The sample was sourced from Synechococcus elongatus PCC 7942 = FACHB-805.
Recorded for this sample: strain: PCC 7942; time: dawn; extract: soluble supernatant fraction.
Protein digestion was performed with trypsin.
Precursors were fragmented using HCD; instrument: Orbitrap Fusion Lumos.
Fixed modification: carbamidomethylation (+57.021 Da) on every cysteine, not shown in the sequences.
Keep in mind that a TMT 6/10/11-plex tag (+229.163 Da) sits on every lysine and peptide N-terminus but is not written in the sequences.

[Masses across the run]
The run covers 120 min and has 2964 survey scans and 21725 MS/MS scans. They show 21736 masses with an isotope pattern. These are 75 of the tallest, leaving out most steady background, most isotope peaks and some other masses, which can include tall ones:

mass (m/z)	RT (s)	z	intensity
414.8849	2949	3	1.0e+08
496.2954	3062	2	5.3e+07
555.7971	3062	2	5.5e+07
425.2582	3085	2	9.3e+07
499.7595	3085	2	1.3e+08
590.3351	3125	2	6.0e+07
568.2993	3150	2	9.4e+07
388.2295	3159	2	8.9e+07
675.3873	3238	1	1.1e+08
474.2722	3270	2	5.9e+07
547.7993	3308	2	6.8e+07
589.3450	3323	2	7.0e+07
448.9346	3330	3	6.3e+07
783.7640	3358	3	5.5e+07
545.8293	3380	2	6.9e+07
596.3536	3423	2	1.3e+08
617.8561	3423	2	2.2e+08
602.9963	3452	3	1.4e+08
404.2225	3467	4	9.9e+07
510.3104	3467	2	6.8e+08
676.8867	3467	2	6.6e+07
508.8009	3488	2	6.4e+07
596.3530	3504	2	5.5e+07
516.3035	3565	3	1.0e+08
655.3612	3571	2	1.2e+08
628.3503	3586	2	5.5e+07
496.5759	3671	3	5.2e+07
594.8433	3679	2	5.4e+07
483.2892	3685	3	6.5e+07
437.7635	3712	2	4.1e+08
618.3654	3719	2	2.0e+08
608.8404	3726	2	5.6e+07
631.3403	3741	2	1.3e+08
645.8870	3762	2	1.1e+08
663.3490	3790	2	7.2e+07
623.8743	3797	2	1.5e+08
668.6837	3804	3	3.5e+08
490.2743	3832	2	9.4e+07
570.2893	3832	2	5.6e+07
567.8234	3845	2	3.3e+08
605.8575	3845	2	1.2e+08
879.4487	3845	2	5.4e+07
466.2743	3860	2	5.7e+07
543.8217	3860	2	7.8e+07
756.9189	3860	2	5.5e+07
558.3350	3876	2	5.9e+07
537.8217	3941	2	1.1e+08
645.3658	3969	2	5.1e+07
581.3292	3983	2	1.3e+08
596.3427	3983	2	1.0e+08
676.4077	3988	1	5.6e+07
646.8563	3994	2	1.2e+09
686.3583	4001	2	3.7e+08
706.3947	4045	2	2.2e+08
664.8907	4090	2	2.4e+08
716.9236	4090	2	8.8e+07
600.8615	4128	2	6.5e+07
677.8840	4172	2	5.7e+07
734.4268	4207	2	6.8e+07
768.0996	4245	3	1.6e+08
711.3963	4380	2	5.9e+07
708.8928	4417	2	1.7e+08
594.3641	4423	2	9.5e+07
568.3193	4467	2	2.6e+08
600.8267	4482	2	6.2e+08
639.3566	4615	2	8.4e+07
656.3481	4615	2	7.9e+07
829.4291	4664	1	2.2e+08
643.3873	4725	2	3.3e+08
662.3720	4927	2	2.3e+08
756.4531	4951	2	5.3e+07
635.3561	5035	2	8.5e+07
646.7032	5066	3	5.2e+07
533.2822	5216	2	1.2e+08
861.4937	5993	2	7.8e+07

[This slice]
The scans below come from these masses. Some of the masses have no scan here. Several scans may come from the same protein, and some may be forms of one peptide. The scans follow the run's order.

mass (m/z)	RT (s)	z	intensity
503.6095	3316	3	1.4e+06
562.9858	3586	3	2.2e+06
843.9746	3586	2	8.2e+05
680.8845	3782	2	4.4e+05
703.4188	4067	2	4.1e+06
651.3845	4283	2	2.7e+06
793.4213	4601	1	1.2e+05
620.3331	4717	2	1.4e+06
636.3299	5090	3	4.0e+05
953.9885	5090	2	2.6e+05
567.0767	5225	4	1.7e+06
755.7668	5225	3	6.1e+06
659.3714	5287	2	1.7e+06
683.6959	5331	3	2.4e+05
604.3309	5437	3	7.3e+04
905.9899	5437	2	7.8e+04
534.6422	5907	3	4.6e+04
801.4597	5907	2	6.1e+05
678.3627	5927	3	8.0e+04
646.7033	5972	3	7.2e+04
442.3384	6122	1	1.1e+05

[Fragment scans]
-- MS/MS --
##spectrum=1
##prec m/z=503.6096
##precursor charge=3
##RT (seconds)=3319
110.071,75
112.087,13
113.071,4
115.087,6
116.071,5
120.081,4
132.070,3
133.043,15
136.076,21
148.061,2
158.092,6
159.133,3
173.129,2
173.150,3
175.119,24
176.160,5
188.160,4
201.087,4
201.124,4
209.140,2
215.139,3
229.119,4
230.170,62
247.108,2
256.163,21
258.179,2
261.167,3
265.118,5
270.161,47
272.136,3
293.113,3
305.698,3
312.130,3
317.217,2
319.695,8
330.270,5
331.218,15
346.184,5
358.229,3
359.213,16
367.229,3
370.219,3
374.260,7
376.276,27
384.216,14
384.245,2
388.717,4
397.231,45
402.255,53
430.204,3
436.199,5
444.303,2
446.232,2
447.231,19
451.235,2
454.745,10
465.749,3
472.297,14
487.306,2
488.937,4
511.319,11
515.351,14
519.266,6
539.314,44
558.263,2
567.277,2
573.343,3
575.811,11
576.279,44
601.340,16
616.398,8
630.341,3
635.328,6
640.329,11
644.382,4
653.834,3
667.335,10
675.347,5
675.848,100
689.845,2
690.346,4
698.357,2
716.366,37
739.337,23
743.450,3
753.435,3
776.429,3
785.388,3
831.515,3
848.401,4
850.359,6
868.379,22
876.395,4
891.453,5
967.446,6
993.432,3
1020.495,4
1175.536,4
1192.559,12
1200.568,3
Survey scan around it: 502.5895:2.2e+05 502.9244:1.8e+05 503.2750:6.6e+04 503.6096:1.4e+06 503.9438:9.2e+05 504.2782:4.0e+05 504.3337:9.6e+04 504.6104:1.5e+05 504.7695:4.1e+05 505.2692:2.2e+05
Annotation:
376.276 → y1 +K
317.217 → y3^2+ +TR
397.231 → y4^2+ +C
454.745 → y5^2+ +D
519.266 → y6^2+ +E
575.811 → y7^2+ +I
359.213 → b1 +E
472.297 → b2 +I
601.340 → b3 +E
716.366 → b4 +D
876.395 → b5 +C
567.277 → b7^2+ +TR
515.351 → y2-NH3
258.179 → y2-NH3^2+
616.398 → y3-NH3
776.429 → y4-NH3
388.717 → y4-NH3^2+
891.453 → y5-NH3
446.232 → y5-NH3^2+
1020.495 → y6-NH3
698.357 → b4-H2O
331.218 → a1
444.303 → a2
573.343 → a3
848.401 → a5
112.087 → imm(R-NH3)
133.043 → imm(C(cam))
230.170 → whole tag
Sequences that fit:
#1 EIEDCTRK | 99%

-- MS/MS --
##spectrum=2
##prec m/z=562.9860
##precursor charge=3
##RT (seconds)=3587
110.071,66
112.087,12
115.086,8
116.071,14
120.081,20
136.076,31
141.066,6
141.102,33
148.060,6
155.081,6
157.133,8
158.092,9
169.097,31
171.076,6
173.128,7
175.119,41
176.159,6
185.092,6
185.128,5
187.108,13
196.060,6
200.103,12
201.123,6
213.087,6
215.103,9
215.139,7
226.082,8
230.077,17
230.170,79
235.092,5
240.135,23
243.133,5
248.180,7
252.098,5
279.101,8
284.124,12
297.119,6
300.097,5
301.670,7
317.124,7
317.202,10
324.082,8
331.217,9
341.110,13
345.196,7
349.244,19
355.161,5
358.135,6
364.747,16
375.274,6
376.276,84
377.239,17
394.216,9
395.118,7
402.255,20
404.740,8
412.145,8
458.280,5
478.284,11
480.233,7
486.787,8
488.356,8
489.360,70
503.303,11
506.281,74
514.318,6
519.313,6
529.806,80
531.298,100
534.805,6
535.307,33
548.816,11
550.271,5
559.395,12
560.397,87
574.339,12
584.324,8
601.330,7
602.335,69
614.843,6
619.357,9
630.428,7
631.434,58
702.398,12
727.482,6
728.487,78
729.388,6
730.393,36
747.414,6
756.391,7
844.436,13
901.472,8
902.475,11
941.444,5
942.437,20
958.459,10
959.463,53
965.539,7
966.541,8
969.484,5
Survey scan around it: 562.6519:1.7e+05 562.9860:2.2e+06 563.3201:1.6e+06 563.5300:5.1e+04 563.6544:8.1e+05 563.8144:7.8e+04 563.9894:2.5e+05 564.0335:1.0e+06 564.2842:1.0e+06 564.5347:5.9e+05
Annotation:
376.276 → y1 +K
489.360 → y2 +L
560.397 → y3 +A
631.434 → y4 +A
728.487 → y5 +P
364.747 → y5^2+
331.217 → b1 +T
402.255 → b2 +A
531.298 → b3 +E
602.335 → b4 +A
730.393 → b5 +Q
844.436 → b6 +N
959.463 → b7 +D
584.324 → b4-H2O
941.444 → b7-H2O
942.437 → b7-NH3
503.303 → a3
574.339 → a4
702.398 → a5
141.102 → int PA-CO
157.133 → int AL-CO
169.097 → int PA
185.092 → int DP-CO
185.128 → int AL
200.103 → int AQ
213.087 → int DP
230.077 → int ND
240.135 → int PAA
284.124 → int DPA
355.161 → int DPAA
358.135 → int QND
230.170 → whole tag
Sequences that fit:
#1 TAEAQNDPAALK | 99%

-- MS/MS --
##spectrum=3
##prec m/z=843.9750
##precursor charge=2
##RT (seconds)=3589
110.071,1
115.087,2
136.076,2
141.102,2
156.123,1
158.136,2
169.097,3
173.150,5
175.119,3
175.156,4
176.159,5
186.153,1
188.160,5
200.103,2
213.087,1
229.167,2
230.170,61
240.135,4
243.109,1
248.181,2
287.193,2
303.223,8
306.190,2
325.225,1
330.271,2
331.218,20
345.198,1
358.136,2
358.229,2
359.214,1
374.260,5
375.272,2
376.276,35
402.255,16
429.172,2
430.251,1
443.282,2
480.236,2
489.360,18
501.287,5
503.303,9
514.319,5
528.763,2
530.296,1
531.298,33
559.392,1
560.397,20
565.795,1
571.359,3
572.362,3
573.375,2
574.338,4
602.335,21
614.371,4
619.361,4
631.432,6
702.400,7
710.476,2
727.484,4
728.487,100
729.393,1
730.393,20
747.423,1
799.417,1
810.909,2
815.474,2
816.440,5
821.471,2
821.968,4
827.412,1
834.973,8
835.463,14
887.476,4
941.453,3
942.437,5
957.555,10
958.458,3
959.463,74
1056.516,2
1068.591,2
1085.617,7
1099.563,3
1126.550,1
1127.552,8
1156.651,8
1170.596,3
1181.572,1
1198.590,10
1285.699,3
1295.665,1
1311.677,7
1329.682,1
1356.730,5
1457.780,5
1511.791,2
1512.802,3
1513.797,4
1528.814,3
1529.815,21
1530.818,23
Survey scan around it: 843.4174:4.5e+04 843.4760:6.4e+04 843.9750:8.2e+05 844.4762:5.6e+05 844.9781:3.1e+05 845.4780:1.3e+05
The same neutral mass as scan 2, in a different charge state and at about the same time. Recurring here: scan 2's b4, b5, b7, y1, y2, y3, y4 and y5.
Annotation:
376.276 → y1 +K
489.360 → y2 +L
560.397 → y3 +A
631.432 → y4 +A
728.487 → y5 +P
957.555 → y7 +ND
1085.617 → y8 +Q
1156.651 → y9 +A
1285.699 → y10 +E
1356.730 → y11 +A
331.218 → b1 +T
402.255 → b2 +A
531.298 → b3 +E
602.335 → b4 +A
730.393 → b5 +Q
959.463 → b7 +ND
1056.516 → b8 +P
1127.552 → b9 +A
1198.590 → b10 +A
1311.677 → b11 +L
1068.591 → y8-NH3
827.412 → b6-NH3
941.453 → b7-H2O
942.437 → b7-NH3
1181.572 → b10-NH3
303.223 → a1
374.260 → a2
503.303 → a3
574.338 → a4
702.400 → a5
1099.563 → a9
1170.596 → a10
834.973 → precursor-H2O^2+
835.463 → precursor-NH3^2+
141.102 → int PA-CO
169.097 → int PA
200.103 → int AQ
213.087 → int DP
240.135 → int PAA
243.109 → int QN
358.136 → int QND
429.172 → int AQND
230.170 → whole tag
Sequences that fit:
#1 TAEAQNDPAALK | 99%

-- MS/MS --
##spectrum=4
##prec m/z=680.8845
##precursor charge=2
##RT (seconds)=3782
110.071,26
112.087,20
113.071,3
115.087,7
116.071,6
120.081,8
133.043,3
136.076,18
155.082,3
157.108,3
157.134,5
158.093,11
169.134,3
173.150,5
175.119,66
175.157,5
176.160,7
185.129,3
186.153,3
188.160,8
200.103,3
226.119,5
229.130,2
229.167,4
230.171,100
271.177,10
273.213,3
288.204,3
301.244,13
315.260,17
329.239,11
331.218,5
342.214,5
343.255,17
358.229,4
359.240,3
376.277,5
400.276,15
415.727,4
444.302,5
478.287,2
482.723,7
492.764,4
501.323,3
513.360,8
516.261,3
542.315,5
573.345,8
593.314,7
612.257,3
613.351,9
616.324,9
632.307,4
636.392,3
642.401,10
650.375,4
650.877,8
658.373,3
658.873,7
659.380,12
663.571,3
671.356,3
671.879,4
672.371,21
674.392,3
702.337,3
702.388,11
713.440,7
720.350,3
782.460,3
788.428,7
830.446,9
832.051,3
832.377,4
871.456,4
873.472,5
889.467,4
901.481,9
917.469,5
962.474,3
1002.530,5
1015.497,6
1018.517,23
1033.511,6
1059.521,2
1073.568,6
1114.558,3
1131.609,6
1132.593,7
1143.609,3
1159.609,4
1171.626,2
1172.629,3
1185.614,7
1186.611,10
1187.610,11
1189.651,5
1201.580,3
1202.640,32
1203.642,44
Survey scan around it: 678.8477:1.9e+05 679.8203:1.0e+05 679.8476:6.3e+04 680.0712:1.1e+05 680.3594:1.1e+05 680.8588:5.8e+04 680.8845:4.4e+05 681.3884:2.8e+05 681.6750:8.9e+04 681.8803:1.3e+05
Annotation:
175.119 → y1 +R
288.204 → y2 +L
359.240 → y3 +A
659.380 → y6 +QAT
788.428 → y7 +E
917.469 → y8 +E
1018.517 → y9 +T
343.255 → b1 +I
444.302 → b2 +T
573.345 → b3 +E
702.388 → b4 +E
830.446 → b5 +Q
901.481 → b6 +A
1002.530 → b7 +T
1073.568 → b8 +A
157.108 → y1-H2O
158.093 → y1-NH3
271.177 → y2-NH3
342.214 → y3-NH3
315.260 → a1
674.392 → a4
671.879 → precursor-H2O^2+
672.371 → precursor-NH3^2+
112.087 → imm(R-NH3)
230.171 → whole tag
Sequences that fit:
#1 ITEEQATALR | 99%

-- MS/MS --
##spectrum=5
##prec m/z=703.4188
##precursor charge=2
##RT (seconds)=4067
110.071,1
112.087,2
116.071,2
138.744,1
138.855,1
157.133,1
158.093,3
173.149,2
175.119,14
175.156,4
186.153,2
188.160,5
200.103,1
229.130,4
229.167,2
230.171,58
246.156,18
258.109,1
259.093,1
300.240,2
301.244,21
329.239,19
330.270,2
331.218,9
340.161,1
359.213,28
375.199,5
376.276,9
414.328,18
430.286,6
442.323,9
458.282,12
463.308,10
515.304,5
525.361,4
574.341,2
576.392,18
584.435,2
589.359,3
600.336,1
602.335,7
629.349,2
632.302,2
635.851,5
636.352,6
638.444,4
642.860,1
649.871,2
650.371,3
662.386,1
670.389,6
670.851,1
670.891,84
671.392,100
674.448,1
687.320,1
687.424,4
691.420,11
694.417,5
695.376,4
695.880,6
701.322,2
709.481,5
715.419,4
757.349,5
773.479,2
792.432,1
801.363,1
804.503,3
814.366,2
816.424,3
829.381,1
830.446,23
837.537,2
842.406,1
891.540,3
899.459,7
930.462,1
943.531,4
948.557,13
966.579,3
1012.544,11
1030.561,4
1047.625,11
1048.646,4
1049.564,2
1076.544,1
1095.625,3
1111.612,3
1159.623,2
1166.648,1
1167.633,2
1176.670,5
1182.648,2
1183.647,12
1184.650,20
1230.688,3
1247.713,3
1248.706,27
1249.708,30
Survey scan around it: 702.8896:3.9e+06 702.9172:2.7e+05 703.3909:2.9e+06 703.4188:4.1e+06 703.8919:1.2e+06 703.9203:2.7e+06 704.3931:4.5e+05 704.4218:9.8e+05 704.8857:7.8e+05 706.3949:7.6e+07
Annotation:
376.276 → y1 +K
463.308 → y2 +S
576.392 → y3 +L
691.420 → y4 +D
804.503 → y5 +I
891.540 → y6 +S
948.557 → y7 +G
1047.625 → y8 +V
359.213 → b1 +E
458.282 → b2 +V
515.304 → b3 +G
602.335 → b4 +S
715.419 → b5 +I
830.446 → b6 +D
943.531 → b7 +L
1030.561 → b8 +S
1012.544 → b8-H2O
331.218 → a1
430.286 → a2
574.341 → a4
687.424 → a5
694.417 → precursor-H2O^2+
230.171 → whole tag
1048.646 → y8 M+1
Sequences that fit:
#1 EVGSIDLSK | 99%
Likely also present: VIM(+15.99)LAQEEAR/2 at m/z 702.89, with y1 175.119, y2 246.156, y3 375.199, b2 442.323, b3 589.359, y5 632.302, b5 773.479, y7 816.424, y9 1076.544, b8 1159.623

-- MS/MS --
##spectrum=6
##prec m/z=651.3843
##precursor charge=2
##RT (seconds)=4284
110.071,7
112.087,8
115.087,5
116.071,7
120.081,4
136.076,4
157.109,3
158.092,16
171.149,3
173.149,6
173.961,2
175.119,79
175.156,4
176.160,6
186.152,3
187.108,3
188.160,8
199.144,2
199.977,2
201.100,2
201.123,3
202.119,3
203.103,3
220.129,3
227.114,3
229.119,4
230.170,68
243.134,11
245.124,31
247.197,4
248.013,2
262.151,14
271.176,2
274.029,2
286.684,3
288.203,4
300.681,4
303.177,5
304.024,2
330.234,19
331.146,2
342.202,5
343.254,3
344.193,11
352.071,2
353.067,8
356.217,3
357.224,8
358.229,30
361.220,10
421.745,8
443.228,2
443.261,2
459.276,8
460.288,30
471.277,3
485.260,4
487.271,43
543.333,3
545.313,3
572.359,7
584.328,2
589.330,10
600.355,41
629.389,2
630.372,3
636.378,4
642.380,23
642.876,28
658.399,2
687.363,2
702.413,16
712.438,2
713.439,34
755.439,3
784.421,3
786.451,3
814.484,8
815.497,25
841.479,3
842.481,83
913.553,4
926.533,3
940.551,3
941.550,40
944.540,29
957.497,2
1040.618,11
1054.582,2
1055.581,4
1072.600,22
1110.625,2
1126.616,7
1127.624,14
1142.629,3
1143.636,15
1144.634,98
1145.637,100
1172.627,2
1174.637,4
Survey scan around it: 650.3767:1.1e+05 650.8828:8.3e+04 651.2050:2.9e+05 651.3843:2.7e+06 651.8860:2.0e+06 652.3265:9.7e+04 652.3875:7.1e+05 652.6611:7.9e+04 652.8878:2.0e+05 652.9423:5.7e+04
Annotation:
175.119 → y1 +R
262.151 → y2 +S
361.220 → y3 +V
460.288 → y4 +V
589.330 → y5 +E
702.413 → y6 +L
815.497 → y7 +I
944.540 → y8 +E
358.229 → b1 +Q
487.271 → b2 +E
600.355 → b3 +I
713.439 → b4 +L
842.481 → b5 +E
941.550 → b6 +V
1040.618 → b7 +V
157.109 → y1-H2O
158.092 → y1-NH3
245.124 → y2-NH3
344.193 → y3-NH3
443.261 → y4-NH3
926.533 → y8-H2O
1110.625 → b8-NH3
330.234 → a1
459.276 → a2
572.359 → a3
814.484 → a5
913.553 → a6
642.380 → precursor-H2O^2+
642.876 → precursor-NH3^2+
171.149 → int VV-CO
187.108 → int VS
199.144 → int VV
201.123 → int EV-CO
229.119 → int EV
243.134 → int EI
342.202 → int LEV
356.217 → int EIL
485.260 → int EILE
112.087 → imm(R-NH3)
230.170 → whole tag
Sequences that fit:
#1 QEILEVVSR | 99%

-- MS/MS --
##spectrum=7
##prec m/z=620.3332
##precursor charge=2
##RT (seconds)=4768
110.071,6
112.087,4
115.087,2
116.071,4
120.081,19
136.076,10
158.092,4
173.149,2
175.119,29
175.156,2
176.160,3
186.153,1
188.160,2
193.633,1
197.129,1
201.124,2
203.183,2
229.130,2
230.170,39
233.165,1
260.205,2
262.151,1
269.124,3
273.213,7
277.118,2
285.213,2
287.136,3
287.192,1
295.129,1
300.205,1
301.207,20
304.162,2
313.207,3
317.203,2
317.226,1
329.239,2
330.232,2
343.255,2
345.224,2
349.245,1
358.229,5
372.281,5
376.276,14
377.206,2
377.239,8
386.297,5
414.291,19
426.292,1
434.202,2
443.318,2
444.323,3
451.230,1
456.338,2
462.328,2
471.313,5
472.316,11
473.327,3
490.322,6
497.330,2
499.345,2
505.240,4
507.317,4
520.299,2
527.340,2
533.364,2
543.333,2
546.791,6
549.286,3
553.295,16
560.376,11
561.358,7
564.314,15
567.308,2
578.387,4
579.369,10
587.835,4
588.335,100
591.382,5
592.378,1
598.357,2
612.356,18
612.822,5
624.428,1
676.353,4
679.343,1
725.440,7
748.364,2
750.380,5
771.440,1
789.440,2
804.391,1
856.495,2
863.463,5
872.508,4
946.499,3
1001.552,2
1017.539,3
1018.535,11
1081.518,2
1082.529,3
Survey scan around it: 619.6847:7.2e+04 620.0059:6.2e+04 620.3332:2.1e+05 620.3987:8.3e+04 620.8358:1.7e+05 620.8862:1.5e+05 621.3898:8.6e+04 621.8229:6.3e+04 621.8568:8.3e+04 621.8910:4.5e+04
Annotation:
175.119 → y1 +R
304.162 → y2 +E
451.230 → y3 +F
564.314 → y4 +L
679.343 → y5 +D
750.380 → y6 +A
863.463 → y7 +L
377.206 → b1 +M(+15.99)
676.353 → b4 +LAD
789.440 → b5 +L
158.092 → y1-NH3
287.136 → y2-NH3
434.202 → y3-NH3
426.292 → b2-CH4SO
497.330 → b3-CH4SO
612.356 → b4-CH4SO
725.440 → b5-CH4SO
872.508 → b6-CH4SO
1001.552 → b7-CH4SO
588.335 → precursor-CH4SO^2+
112.087 → imm(R-NH3)
120.081 → imm(F)
230.170 → whole tag
Sequences that fit:
#1 M(+15.99)LADLFER | 99%

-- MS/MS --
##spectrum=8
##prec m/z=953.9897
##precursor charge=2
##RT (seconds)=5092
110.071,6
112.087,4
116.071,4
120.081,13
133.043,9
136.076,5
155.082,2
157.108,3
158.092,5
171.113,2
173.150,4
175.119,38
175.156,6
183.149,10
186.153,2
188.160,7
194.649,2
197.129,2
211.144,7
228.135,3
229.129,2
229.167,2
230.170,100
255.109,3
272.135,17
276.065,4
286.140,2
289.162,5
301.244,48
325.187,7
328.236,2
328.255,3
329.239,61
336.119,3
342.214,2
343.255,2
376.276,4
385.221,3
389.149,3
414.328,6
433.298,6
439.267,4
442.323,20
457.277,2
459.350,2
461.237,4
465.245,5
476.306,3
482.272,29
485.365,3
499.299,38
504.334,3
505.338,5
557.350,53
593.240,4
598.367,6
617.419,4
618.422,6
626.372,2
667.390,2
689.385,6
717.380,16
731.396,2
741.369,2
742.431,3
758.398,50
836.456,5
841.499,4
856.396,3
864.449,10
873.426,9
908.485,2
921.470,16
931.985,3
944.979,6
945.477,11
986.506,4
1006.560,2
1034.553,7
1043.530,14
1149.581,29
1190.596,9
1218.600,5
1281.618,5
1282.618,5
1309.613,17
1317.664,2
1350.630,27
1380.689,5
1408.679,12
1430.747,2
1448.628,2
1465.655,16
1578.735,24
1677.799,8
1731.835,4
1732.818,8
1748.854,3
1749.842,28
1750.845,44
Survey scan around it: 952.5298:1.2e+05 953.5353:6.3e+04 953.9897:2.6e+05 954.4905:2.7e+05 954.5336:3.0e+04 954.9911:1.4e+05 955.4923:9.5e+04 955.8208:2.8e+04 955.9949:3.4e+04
Annotation:
175.119 → y1 +R
289.162 → y2 +N
499.299 → y4 +PL
598.367 → y5 +V
758.398 → y6 +C
873.426 → y7 +D
986.506 → y8 +L
1043.530 → y9 +G
1190.596 → y10 +F
1350.630 → y11 +C
1465.655 → y12 +D
1578.735 → y13 +L
329.239 → b1 +V
442.323 → b2 +L
557.350 → b3 +D
717.380 → b4 +C
864.449 → b5 +F
921.470 → b6 +G
1034.553 → b7 +L
1149.581 → b8 +D
1309.613 → b9 +C
1408.679 → b10 +V
157.108 → y1-H2O
158.092 → y1-NH3
272.135 → y2-NH3
385.221 → y3-NH3
482.272 → y4-NH3
741.369 → y6-NH3
856.396 → y7-NH3
1448.628 → y12-NH3
301.244 → a1
414.328 → a2
689.385 → a4
836.456 → a5
1006.560 → a7
1281.618 → a9
1380.689 → a10
944.979 → precursor-H2O^2+
945.477 → precursor-NH3^2+
171.113 → int GL
183.149 → int PL-CO
197.129 → int VP
211.144 → int PL
228.135 → int LN
276.065 → int DC
286.140 → int GLD
325.187 → int PLN
389.149 → int LDC
112.087 → imm(R-NH3)
120.081 → imm(F)
133.043 → imm(C(cam))
230.170 → whole tag
1282.618 → a9 M+1
Sequences that fit:
#1 VLDCFGLDCVPLNR | 99%

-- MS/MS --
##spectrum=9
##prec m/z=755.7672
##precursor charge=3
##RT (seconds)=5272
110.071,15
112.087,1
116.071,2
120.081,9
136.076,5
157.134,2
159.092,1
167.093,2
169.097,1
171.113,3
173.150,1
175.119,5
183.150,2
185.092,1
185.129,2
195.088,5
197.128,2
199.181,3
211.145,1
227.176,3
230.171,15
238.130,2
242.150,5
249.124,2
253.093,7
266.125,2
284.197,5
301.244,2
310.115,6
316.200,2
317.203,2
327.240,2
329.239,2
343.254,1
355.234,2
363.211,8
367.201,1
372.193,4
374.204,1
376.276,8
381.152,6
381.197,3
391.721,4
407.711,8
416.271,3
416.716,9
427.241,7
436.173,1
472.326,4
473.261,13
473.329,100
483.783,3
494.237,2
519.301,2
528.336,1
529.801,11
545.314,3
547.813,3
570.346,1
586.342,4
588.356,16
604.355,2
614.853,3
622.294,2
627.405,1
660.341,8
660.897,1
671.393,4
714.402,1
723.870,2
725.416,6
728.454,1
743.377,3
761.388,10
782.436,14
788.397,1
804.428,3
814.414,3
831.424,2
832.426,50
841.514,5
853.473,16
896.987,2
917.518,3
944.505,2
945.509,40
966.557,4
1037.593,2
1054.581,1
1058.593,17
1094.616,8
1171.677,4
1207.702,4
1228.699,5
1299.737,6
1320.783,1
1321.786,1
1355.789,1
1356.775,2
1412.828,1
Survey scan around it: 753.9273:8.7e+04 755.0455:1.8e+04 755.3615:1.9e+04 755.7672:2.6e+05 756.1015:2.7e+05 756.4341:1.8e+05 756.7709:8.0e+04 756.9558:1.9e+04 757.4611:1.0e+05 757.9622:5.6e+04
Annotation:
376.276 → y1 +K
473.329 → y2 +P
588.356 → y3 +D
725.416 → y4 +H
363.211 → y4^2+
782.436 → y5 +G
391.721 → y5^2+
853.473 → y6 +A
427.241 → y6^2+
966.557 → y7 +I
483.783 → y7^2+
1037.593 → y8 +A
519.301 → y8^2+
1094.616 → y9 +G
547.813 → y9^2+
1207.702 → y10 +L
604.355 → y10^2+
1320.783 → y11 +L
660.897 → y11^2+
317.203 → b1 +S
416.271 → b2 +V
545.314 → b3 +E
660.341 → b4 +D
761.388 → b5 +T
832.426 → b6 +A
945.509 → b7 +I
1058.593 → b8 +L
1171.677 → b9 +L
1228.699 → b10 +G
1299.737 → b11 +A
1412.828 → b12 +I
896.987 → b16^2+
570.346 → y3-H2O
743.377 → b5-H2O
814.414 → b6-H2O
804.428 → a6
917.518 → a7
157.134 → int AI-CO
167.093 → int GH-CO
171.113 → int LG
185.129 → int AI
195.088 → int GH
199.181 → int IL-CO
227.176 → int IL
242.150 → int LGA
253.093 → int HD
266.125 → int AGH
284.197 → int LLG
310.115 → int GHD
355.234 → int LLGA
381.152 → int AGHD
110.071 → imm(H)
230.171 → whole tag
1321.786 → y11 M+1
Sequences that fit:
#1 SVEDTAILLGAIAGHDPK | 99%

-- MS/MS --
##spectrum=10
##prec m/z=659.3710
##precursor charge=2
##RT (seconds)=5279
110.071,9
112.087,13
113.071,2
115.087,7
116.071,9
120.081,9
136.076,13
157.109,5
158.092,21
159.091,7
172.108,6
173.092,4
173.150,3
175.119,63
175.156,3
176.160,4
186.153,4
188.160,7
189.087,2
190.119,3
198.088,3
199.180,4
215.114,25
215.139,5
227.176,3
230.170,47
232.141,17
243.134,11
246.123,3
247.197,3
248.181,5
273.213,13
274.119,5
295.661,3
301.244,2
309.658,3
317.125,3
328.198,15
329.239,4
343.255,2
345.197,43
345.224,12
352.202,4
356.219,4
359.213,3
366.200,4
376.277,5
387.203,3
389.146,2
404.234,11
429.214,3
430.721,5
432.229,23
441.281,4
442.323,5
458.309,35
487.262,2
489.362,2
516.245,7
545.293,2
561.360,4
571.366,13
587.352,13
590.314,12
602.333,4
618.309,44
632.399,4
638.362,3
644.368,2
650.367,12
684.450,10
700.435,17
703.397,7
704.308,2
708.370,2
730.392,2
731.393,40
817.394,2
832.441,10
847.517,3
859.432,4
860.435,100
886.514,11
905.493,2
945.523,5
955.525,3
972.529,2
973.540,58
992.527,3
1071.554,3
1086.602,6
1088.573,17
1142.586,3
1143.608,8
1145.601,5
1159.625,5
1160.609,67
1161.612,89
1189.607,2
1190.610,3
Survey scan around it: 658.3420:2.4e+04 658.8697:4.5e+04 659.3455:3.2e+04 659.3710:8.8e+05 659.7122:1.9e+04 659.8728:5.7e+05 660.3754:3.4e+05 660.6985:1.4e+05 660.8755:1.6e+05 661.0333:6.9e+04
Annotation:
175.119 → y1 +R
232.141 → y2 +G
345.224 → y3 +L
458.309 → y4 +I
587.352 → y5 +E
700.435 → y6 +L
886.514 → y7 +W
345.197 → b1 +D
432.229 → b2 +S
618.309 → b3 +W
731.393 → b4 +L
860.435 → b5 +E
1086.602 → b7 +IL
157.109 → y1-H2O
158.092 → y1-NH3
215.114 → y2-NH3
328.198 → y3-NH3
441.281 → y4-NH3
404.234 → a2
590.314 → a3
703.397 → a4
832.441 → a5
650.367 → precursor-H2O^2+
199.180 → int IL-CO
215.139 → int LE-CO
227.176 → int IL
243.134 → int LE
246.123 → int SW-CO
274.119 → int SW
356.219 → int LEI
387.203 → int SWL
429.214 → int WLE
516.245 → int SWLE
112.087 → imm(R-NH3)
159.091 → imm(W)
230.170 → whole tag
Sequences that fit:
#1 DSWLEILGR | 99%

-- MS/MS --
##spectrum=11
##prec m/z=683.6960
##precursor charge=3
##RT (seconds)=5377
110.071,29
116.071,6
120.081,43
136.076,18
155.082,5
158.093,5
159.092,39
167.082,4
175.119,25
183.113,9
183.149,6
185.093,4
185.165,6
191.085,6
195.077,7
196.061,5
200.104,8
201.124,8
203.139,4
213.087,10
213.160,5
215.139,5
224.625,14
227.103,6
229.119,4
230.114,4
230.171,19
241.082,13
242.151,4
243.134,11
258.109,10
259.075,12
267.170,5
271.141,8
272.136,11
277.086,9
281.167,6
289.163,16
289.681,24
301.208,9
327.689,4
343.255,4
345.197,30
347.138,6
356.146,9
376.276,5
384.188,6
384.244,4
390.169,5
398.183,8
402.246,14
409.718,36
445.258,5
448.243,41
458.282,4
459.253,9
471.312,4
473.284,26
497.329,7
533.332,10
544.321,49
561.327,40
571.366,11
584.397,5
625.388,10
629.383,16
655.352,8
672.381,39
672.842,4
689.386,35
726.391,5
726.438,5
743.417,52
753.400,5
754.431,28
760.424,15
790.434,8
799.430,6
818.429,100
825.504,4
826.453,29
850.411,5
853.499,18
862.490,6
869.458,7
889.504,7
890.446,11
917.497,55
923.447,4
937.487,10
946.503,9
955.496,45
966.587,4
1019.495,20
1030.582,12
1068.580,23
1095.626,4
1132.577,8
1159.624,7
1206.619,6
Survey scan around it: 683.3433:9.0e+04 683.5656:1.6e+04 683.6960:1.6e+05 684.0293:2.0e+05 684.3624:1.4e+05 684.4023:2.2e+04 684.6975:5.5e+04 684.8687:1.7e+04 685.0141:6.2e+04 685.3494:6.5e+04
Annotation:
175.119 → y1 +R
289.163 → y2 +N
402.246 → y3 +I
473.284 → y4 +A
544.321 → y5 +A
672.381 → y6 +Q
743.417 → y7 +A
890.446 → y8 +M(+15.99)
1019.495 → y9 +E
1132.577 → y10 +I
301.208 → b1 +A
448.243 → b2 +M(+15.99)
561.327 → b3 +L
689.386 → b4 +Q
818.429 → b5 +E
917.497 → b6 +V
1030.582 → b7 +I
1159.624 → b8 +E
158.093 → y1-NH3
272.136 → y2-NH3
655.352 → y6-NH3
726.391 → y7-NH3
826.453 → y8-CH4SO
955.496 → y9-CH4SO
1068.580 → y10-CH4SO
384.244 → b2-CH4SO
497.329 → b3-CH4SO
625.388 → b4-CH4SO
754.431 → b5-CH4SO
853.499 → b6-CH4SO
966.587 → b7-CH4SO
1095.626 → b8-CH4SO
533.332 → a3
790.434 → a5
889.504 → a6
185.165 → int VI-CO
200.104 → int AQ
201.124 → int EV-CO
213.160 → int VI
215.139 → int IE-CO
229.119 → int EV
230.114 → int QE-CO
242.151 → int LQ
243.134 → int IE
258.109 → int QE
259.075 → int EM(+15.99)-H2O
271.141 → int AQA
277.086 → int EM(+15.99)
347.138 → int M(+15.99)AQ
390.169 → int IEM(+15.99)
230.171 → whole tag
Sequences that fit:
#1 AM(+15.99)LQEVIEM(+15.99)AQAAINR | 99%

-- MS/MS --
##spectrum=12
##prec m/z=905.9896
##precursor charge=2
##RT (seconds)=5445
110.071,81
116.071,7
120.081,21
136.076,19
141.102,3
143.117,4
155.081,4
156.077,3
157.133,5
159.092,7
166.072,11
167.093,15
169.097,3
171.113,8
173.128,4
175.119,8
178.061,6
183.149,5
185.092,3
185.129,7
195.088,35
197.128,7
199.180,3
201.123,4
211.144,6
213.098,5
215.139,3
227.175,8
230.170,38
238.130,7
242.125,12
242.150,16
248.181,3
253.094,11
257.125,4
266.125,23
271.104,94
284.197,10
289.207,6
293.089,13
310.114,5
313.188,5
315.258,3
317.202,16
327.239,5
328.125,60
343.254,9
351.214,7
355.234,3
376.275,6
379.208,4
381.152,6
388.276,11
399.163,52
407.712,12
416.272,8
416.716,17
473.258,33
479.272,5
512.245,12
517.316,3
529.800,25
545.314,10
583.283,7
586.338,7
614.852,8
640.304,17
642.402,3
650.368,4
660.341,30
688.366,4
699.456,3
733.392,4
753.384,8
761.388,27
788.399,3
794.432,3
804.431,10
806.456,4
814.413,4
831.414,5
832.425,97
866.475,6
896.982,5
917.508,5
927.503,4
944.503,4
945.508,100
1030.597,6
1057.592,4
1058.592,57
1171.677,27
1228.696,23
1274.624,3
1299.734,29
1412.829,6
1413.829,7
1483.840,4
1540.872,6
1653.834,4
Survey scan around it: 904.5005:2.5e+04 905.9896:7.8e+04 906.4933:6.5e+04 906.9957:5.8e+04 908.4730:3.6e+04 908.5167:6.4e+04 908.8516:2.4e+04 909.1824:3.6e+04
Against scan 9, the neutral mass is about 454.32 Da lighter. Recurring here: scan 9's b5, b6, b7, b8, b9, b10, b11 and b12. Shifted by that mass: scan 9's y4 to 271.104 (y2 here), y5 to 328.125 (y3 here), y6 to 399.163 (y4 here), y7 to 512.245 (y5 here), y8 to 583.283 (y6 here).
Annotation:
271.104 → y2 +HD
328.125 → y3 +G
399.163 → y4 +A
512.245 → y5 +I
583.283 → y6 +A
640.304 → y7 +G
753.384 → y8 +L
866.475 → y9 +L
317.202 → b1 +S
416.272 → b2 +V
545.314 → b3 +E
660.341 → b4 +D
761.388 → b5 +T
832.425 → b6 +A
945.508 → b7 +I
1058.592 → b8 +L
1171.677 → b9 +L
1228.696 → b10 +G
1299.734 → b11 +A
1412.829 → b12 +I
1540.872 → b14 +AG
253.094 → y2-H2O
310.114 → y3-H2O
381.152 → y4-H2O
814.413 → b6-H2O
927.503 → b7-H2O
289.207 → a1
388.276 → a2
517.316 → a3
733.392 → a5
804.431 → a6
917.508 → a7
1030.597 → a8
896.982 → precursor-H2O^2+
143.117 → int LG-CO
157.133 → int AI-CO
167.093 → int GH-CO
171.113 → int LG
185.129 → int AI
195.088 → int GH
199.180 → int IL-CO
227.175 → int IL
242.150 → int LGA
266.125 → int AGH
284.197 → int LLG
313.188 → int GAIA
355.234 → int LLGA
379.208 → int IAGH
110.071 → imm(H)
230.170 → whole tag
1413.829 → b12 M+1
Sequences that fit:
#1 SVEDTAILLGAIAGHD | 99%

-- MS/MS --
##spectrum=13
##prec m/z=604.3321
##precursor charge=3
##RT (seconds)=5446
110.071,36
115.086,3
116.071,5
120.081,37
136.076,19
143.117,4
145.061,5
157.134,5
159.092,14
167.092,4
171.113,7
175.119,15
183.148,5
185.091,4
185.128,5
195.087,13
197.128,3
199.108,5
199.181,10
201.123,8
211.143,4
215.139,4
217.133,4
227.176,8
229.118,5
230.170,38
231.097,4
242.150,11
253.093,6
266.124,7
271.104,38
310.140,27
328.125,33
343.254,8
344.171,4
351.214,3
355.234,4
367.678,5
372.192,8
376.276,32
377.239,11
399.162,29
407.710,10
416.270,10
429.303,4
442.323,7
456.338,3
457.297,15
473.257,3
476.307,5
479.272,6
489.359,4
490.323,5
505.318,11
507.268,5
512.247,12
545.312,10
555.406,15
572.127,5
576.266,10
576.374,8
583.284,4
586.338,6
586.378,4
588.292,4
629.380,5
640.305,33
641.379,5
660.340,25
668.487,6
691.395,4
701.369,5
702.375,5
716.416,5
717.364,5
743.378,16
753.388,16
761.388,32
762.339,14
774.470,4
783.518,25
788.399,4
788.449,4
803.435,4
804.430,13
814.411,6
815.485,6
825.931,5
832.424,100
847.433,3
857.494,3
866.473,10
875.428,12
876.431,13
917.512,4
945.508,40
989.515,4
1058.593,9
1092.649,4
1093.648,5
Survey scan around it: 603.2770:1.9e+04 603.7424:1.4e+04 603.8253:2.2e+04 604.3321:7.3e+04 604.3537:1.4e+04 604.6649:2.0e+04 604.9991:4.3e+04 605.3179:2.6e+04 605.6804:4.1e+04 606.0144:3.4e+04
The same neutral mass as scan 12, in a different charge state and at about the same time. Recurring here: that scan's y2, y3, y4, y5, y6, y7, y8 and y9.
Annotation:
271.104 → y2 +HD
328.125 → y3 +G
399.162 → y4 +A
512.247 → y5 +I
583.284 → y6 +A
640.305 → y7 +G
753.388 → y8 +L
866.473 → y9 +L
416.270 → b2 +SV
545.312 → b3 +E
660.340 → b4 +D
761.388 → b5 +T
832.424 → b6 +A
945.508 → b7 +I
1058.593 → b8 +L
253.093 → y2-H2O
743.378 → b5-H2O
814.411 → b6-H2O
804.430 → a6
917.512 → a7
143.117 → int LG-CO
157.134 → int AI-CO
167.092 → int GH-CO
171.113 → int LG
185.128 → int AI
195.087 → int GH
199.181 → int IL-CO
201.123 → int VE-CO
227.176 → int IL
229.118 → int VE
242.150 → int LGA
266.124 → int AGH
355.234 → int LLGA
110.071 → imm(H)
230.170 → whole tag
Sequences that fit:
#1 SVEDTAILLGAIAGHD | 99%

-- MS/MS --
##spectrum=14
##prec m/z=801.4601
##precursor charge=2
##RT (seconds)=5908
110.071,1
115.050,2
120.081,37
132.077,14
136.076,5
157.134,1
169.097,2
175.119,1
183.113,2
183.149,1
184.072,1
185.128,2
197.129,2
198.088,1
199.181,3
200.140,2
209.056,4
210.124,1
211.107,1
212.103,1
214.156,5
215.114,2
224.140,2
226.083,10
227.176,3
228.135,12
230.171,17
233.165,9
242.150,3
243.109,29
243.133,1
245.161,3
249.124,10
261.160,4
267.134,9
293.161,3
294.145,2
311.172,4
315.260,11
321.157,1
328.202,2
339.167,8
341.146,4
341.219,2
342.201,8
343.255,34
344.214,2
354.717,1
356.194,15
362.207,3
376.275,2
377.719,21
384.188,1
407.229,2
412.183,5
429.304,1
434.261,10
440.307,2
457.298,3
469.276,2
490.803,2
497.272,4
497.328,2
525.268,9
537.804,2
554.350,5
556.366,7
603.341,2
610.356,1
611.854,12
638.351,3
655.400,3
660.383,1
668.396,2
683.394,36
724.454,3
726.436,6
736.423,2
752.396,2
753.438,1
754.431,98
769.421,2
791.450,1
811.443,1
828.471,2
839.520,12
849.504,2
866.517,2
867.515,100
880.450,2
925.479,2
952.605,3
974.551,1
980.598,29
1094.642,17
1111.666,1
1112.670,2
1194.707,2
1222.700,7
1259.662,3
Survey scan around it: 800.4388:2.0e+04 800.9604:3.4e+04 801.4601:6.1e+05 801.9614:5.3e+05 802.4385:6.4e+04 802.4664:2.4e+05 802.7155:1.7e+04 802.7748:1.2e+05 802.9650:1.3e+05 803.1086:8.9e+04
Annotation:
267.134 → y2 +FT
1259.662 → y12
343.255 → b1 +L
440.307 → b2 +P
497.328 → b3 +G
554.350 → b4 +G
683.394 → b5 +E
754.431 → b6 +A
867.515 → b7 +L
980.598 → b8 +I
1094.642 → b9 +N
1222.700 → b10 +Q
249.124 → y2-H2O
362.207 → y3-H2O
736.423 → b6-H2O
849.504 → b7-H2O
315.260 → a1
655.400 → a5
726.436 → a6
839.520 → a7
952.605 → a8
1194.707 → a10
115.050 → int GG
157.134 → int AL-CO
185.128 → int AL
199.181 → int LI-CO
200.140 → int IN-CO
212.103 → int PGG
214.156 → int QL-CO
215.114 → int NQ-CO
227.176 → int LI
228.135 → int IN
233.165 → int LF-CO
242.150 → int QL
243.109 → int NQ
261.160 → int LF
341.146 → int PGGE
341.219 → int LIN
356.194 → int INQ
412.183 → int PGGEA
469.276 → int LINQ
525.268 → int PGGEAL
120.081 → imm(F)
230.171 → whole tag
Sequences that fit:
#1 LPGGEALINQLFT | 99%

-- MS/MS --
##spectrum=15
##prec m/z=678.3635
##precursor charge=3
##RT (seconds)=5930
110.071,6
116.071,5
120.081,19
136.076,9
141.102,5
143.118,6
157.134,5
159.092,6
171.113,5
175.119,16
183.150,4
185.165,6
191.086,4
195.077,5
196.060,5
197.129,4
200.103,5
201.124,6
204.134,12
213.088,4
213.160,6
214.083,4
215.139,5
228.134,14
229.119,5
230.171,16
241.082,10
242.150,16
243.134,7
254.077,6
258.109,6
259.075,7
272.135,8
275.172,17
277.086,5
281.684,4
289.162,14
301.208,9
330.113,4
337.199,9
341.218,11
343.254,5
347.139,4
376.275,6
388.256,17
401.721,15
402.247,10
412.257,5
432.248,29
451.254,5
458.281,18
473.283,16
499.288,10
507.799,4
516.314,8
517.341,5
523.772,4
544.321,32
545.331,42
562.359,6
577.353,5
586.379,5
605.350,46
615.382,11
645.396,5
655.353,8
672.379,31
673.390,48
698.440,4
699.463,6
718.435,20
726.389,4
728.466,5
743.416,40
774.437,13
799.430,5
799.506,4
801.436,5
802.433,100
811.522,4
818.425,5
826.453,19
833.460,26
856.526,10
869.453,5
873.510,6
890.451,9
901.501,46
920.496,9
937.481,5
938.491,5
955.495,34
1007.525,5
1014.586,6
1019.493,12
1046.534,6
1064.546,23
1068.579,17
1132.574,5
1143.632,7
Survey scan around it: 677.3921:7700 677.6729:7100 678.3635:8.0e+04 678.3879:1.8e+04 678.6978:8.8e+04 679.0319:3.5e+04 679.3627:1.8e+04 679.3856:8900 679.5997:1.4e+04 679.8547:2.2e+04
Against scan 11, this peptide measures about 16.00 Da lighter. The peaks in common include that scan's y3, y4, y5, y6, y7, y8, y9 and y10. Moved by the same mass: that scan's b2 to 432.248, b3 to 545.331, b4 to 673.390, b5 to 802.433, b6 to 901.501.
Annotation:
175.119 → y1 +R
289.162 → y2 +N
402.247 → y3 +I
473.283 → y4 +A
544.321 → y5 +A
672.379 → y6 +Q
743.416 → y7 +A
890.451 → y8 +M(+15.99)
1019.493 → y9 +E
1132.574 → y10 +I
301.208 → b1 +A
432.248 → b2 +M
545.331 → b3 +L
673.390 → b4 +Q
802.433 → b5 +E
901.501 → b6 +V
1014.586 → b7 +I
1143.632 → b8 +E
272.135 → y2-NH3
655.353 → y6-NH3
726.389 → y7-NH3
826.453 → y8-CH4SO
955.495 → y9-CH4SO
1068.579 → y10-CH4SO
517.341 → a3
645.396 → a4
774.437 → a5
873.510 → a6
185.165 → int VI-CO
200.103 → int AQ
201.124 → int EV-CO
213.160 → int VI
215.139 → int IE-CO
228.134 → int IN
229.119 → int EV
242.150 → int LQ
243.134 → int IE
258.109 → int QE
259.075 → int EM(+15.99)-H2O
277.086 → int EM(+15.99)
347.139 → int M(+15.99)AQ
230.171 → whole tag
Sequences that fit:
#1 AMLQEVIEM(+15.99)AQAAINR | 99%

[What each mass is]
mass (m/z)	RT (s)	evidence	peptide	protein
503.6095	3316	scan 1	EIEDCTRK	hemH
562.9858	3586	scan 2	TAEAQNDPAALK	DEAD/DEAH box helicase-like (Q31PC4)
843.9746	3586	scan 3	TAEAQNDPAALK	DEAD/DEAH box helicase-like (Q31PC4)
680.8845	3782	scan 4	ITEEQATALR	hemH
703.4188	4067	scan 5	EVGSIDLSK	DEAD/DEAH box helicase-like (Q31PC4)
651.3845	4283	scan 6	QEILEVVSR	minE
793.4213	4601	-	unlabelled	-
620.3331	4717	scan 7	M(+15.99)LADLFER	minE
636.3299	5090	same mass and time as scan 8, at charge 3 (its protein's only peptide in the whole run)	VLDCFGLDCVPLNR	ubiX (rests on one peptide)
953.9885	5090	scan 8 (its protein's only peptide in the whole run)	VLDCFGLDCVPLNR	ubiX (rests on one peptide)
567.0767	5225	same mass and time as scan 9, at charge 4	SVEDTAILLGAIAGHDPK	gatA
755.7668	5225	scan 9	SVEDTAILLGAIAGHDPK	gatA
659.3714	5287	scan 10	DSWLEILGR	DEAD/DEAH box helicase-like (Q31PC4)
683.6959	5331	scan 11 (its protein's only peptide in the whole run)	AM(+15.99)LQEVIEM(+15.99)AQAAINR	nusB (rests on one peptide)
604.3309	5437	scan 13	SVEDTAILLGAIAGHD	gatA
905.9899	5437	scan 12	SVEDTAILLGAIAGHD	gatA
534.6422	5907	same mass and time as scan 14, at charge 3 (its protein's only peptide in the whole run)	LPGGEALINQLFT	PIN domain-containing protein (Q31L92) (rests on one peptide)
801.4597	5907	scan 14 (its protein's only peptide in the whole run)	LPGGEALINQLFT	PIN domain-containing protein (Q31L92) (rests on one peptide)
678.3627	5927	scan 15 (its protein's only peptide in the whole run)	AMLQEVIEM(+15.99)AQAAINR	nusB (rests on one peptide)
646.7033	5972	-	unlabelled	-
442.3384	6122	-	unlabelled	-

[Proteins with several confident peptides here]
- Scans 1 and 4: 2 peptides of Ferrochelatase (hemH, Q31S00). These scans cover residues 73-82 and 213-220 of its 387 residues.
- Scans 2, 3, 5 and 10: 3 peptides of DEAD/DEAH box helicase-like (Synpcc7942_1065, Q31PC4). These scans cover residues 257-265, 813-824 and 880-888 of its 1039 residues.
- Scans 6 and 7: 2 peptides of Cell division topological specificity factor (minE, Q31PU2). These scans cover residues 1-8 and 45-53 of its 91 residues.
- Scans 9, 12 and 13: 2 peptides of Glutamyl-tRNA(Gln) amidotransferase subunit A (gatA, Q31LC2). These scans cover residues 215-232 of its 479 residues.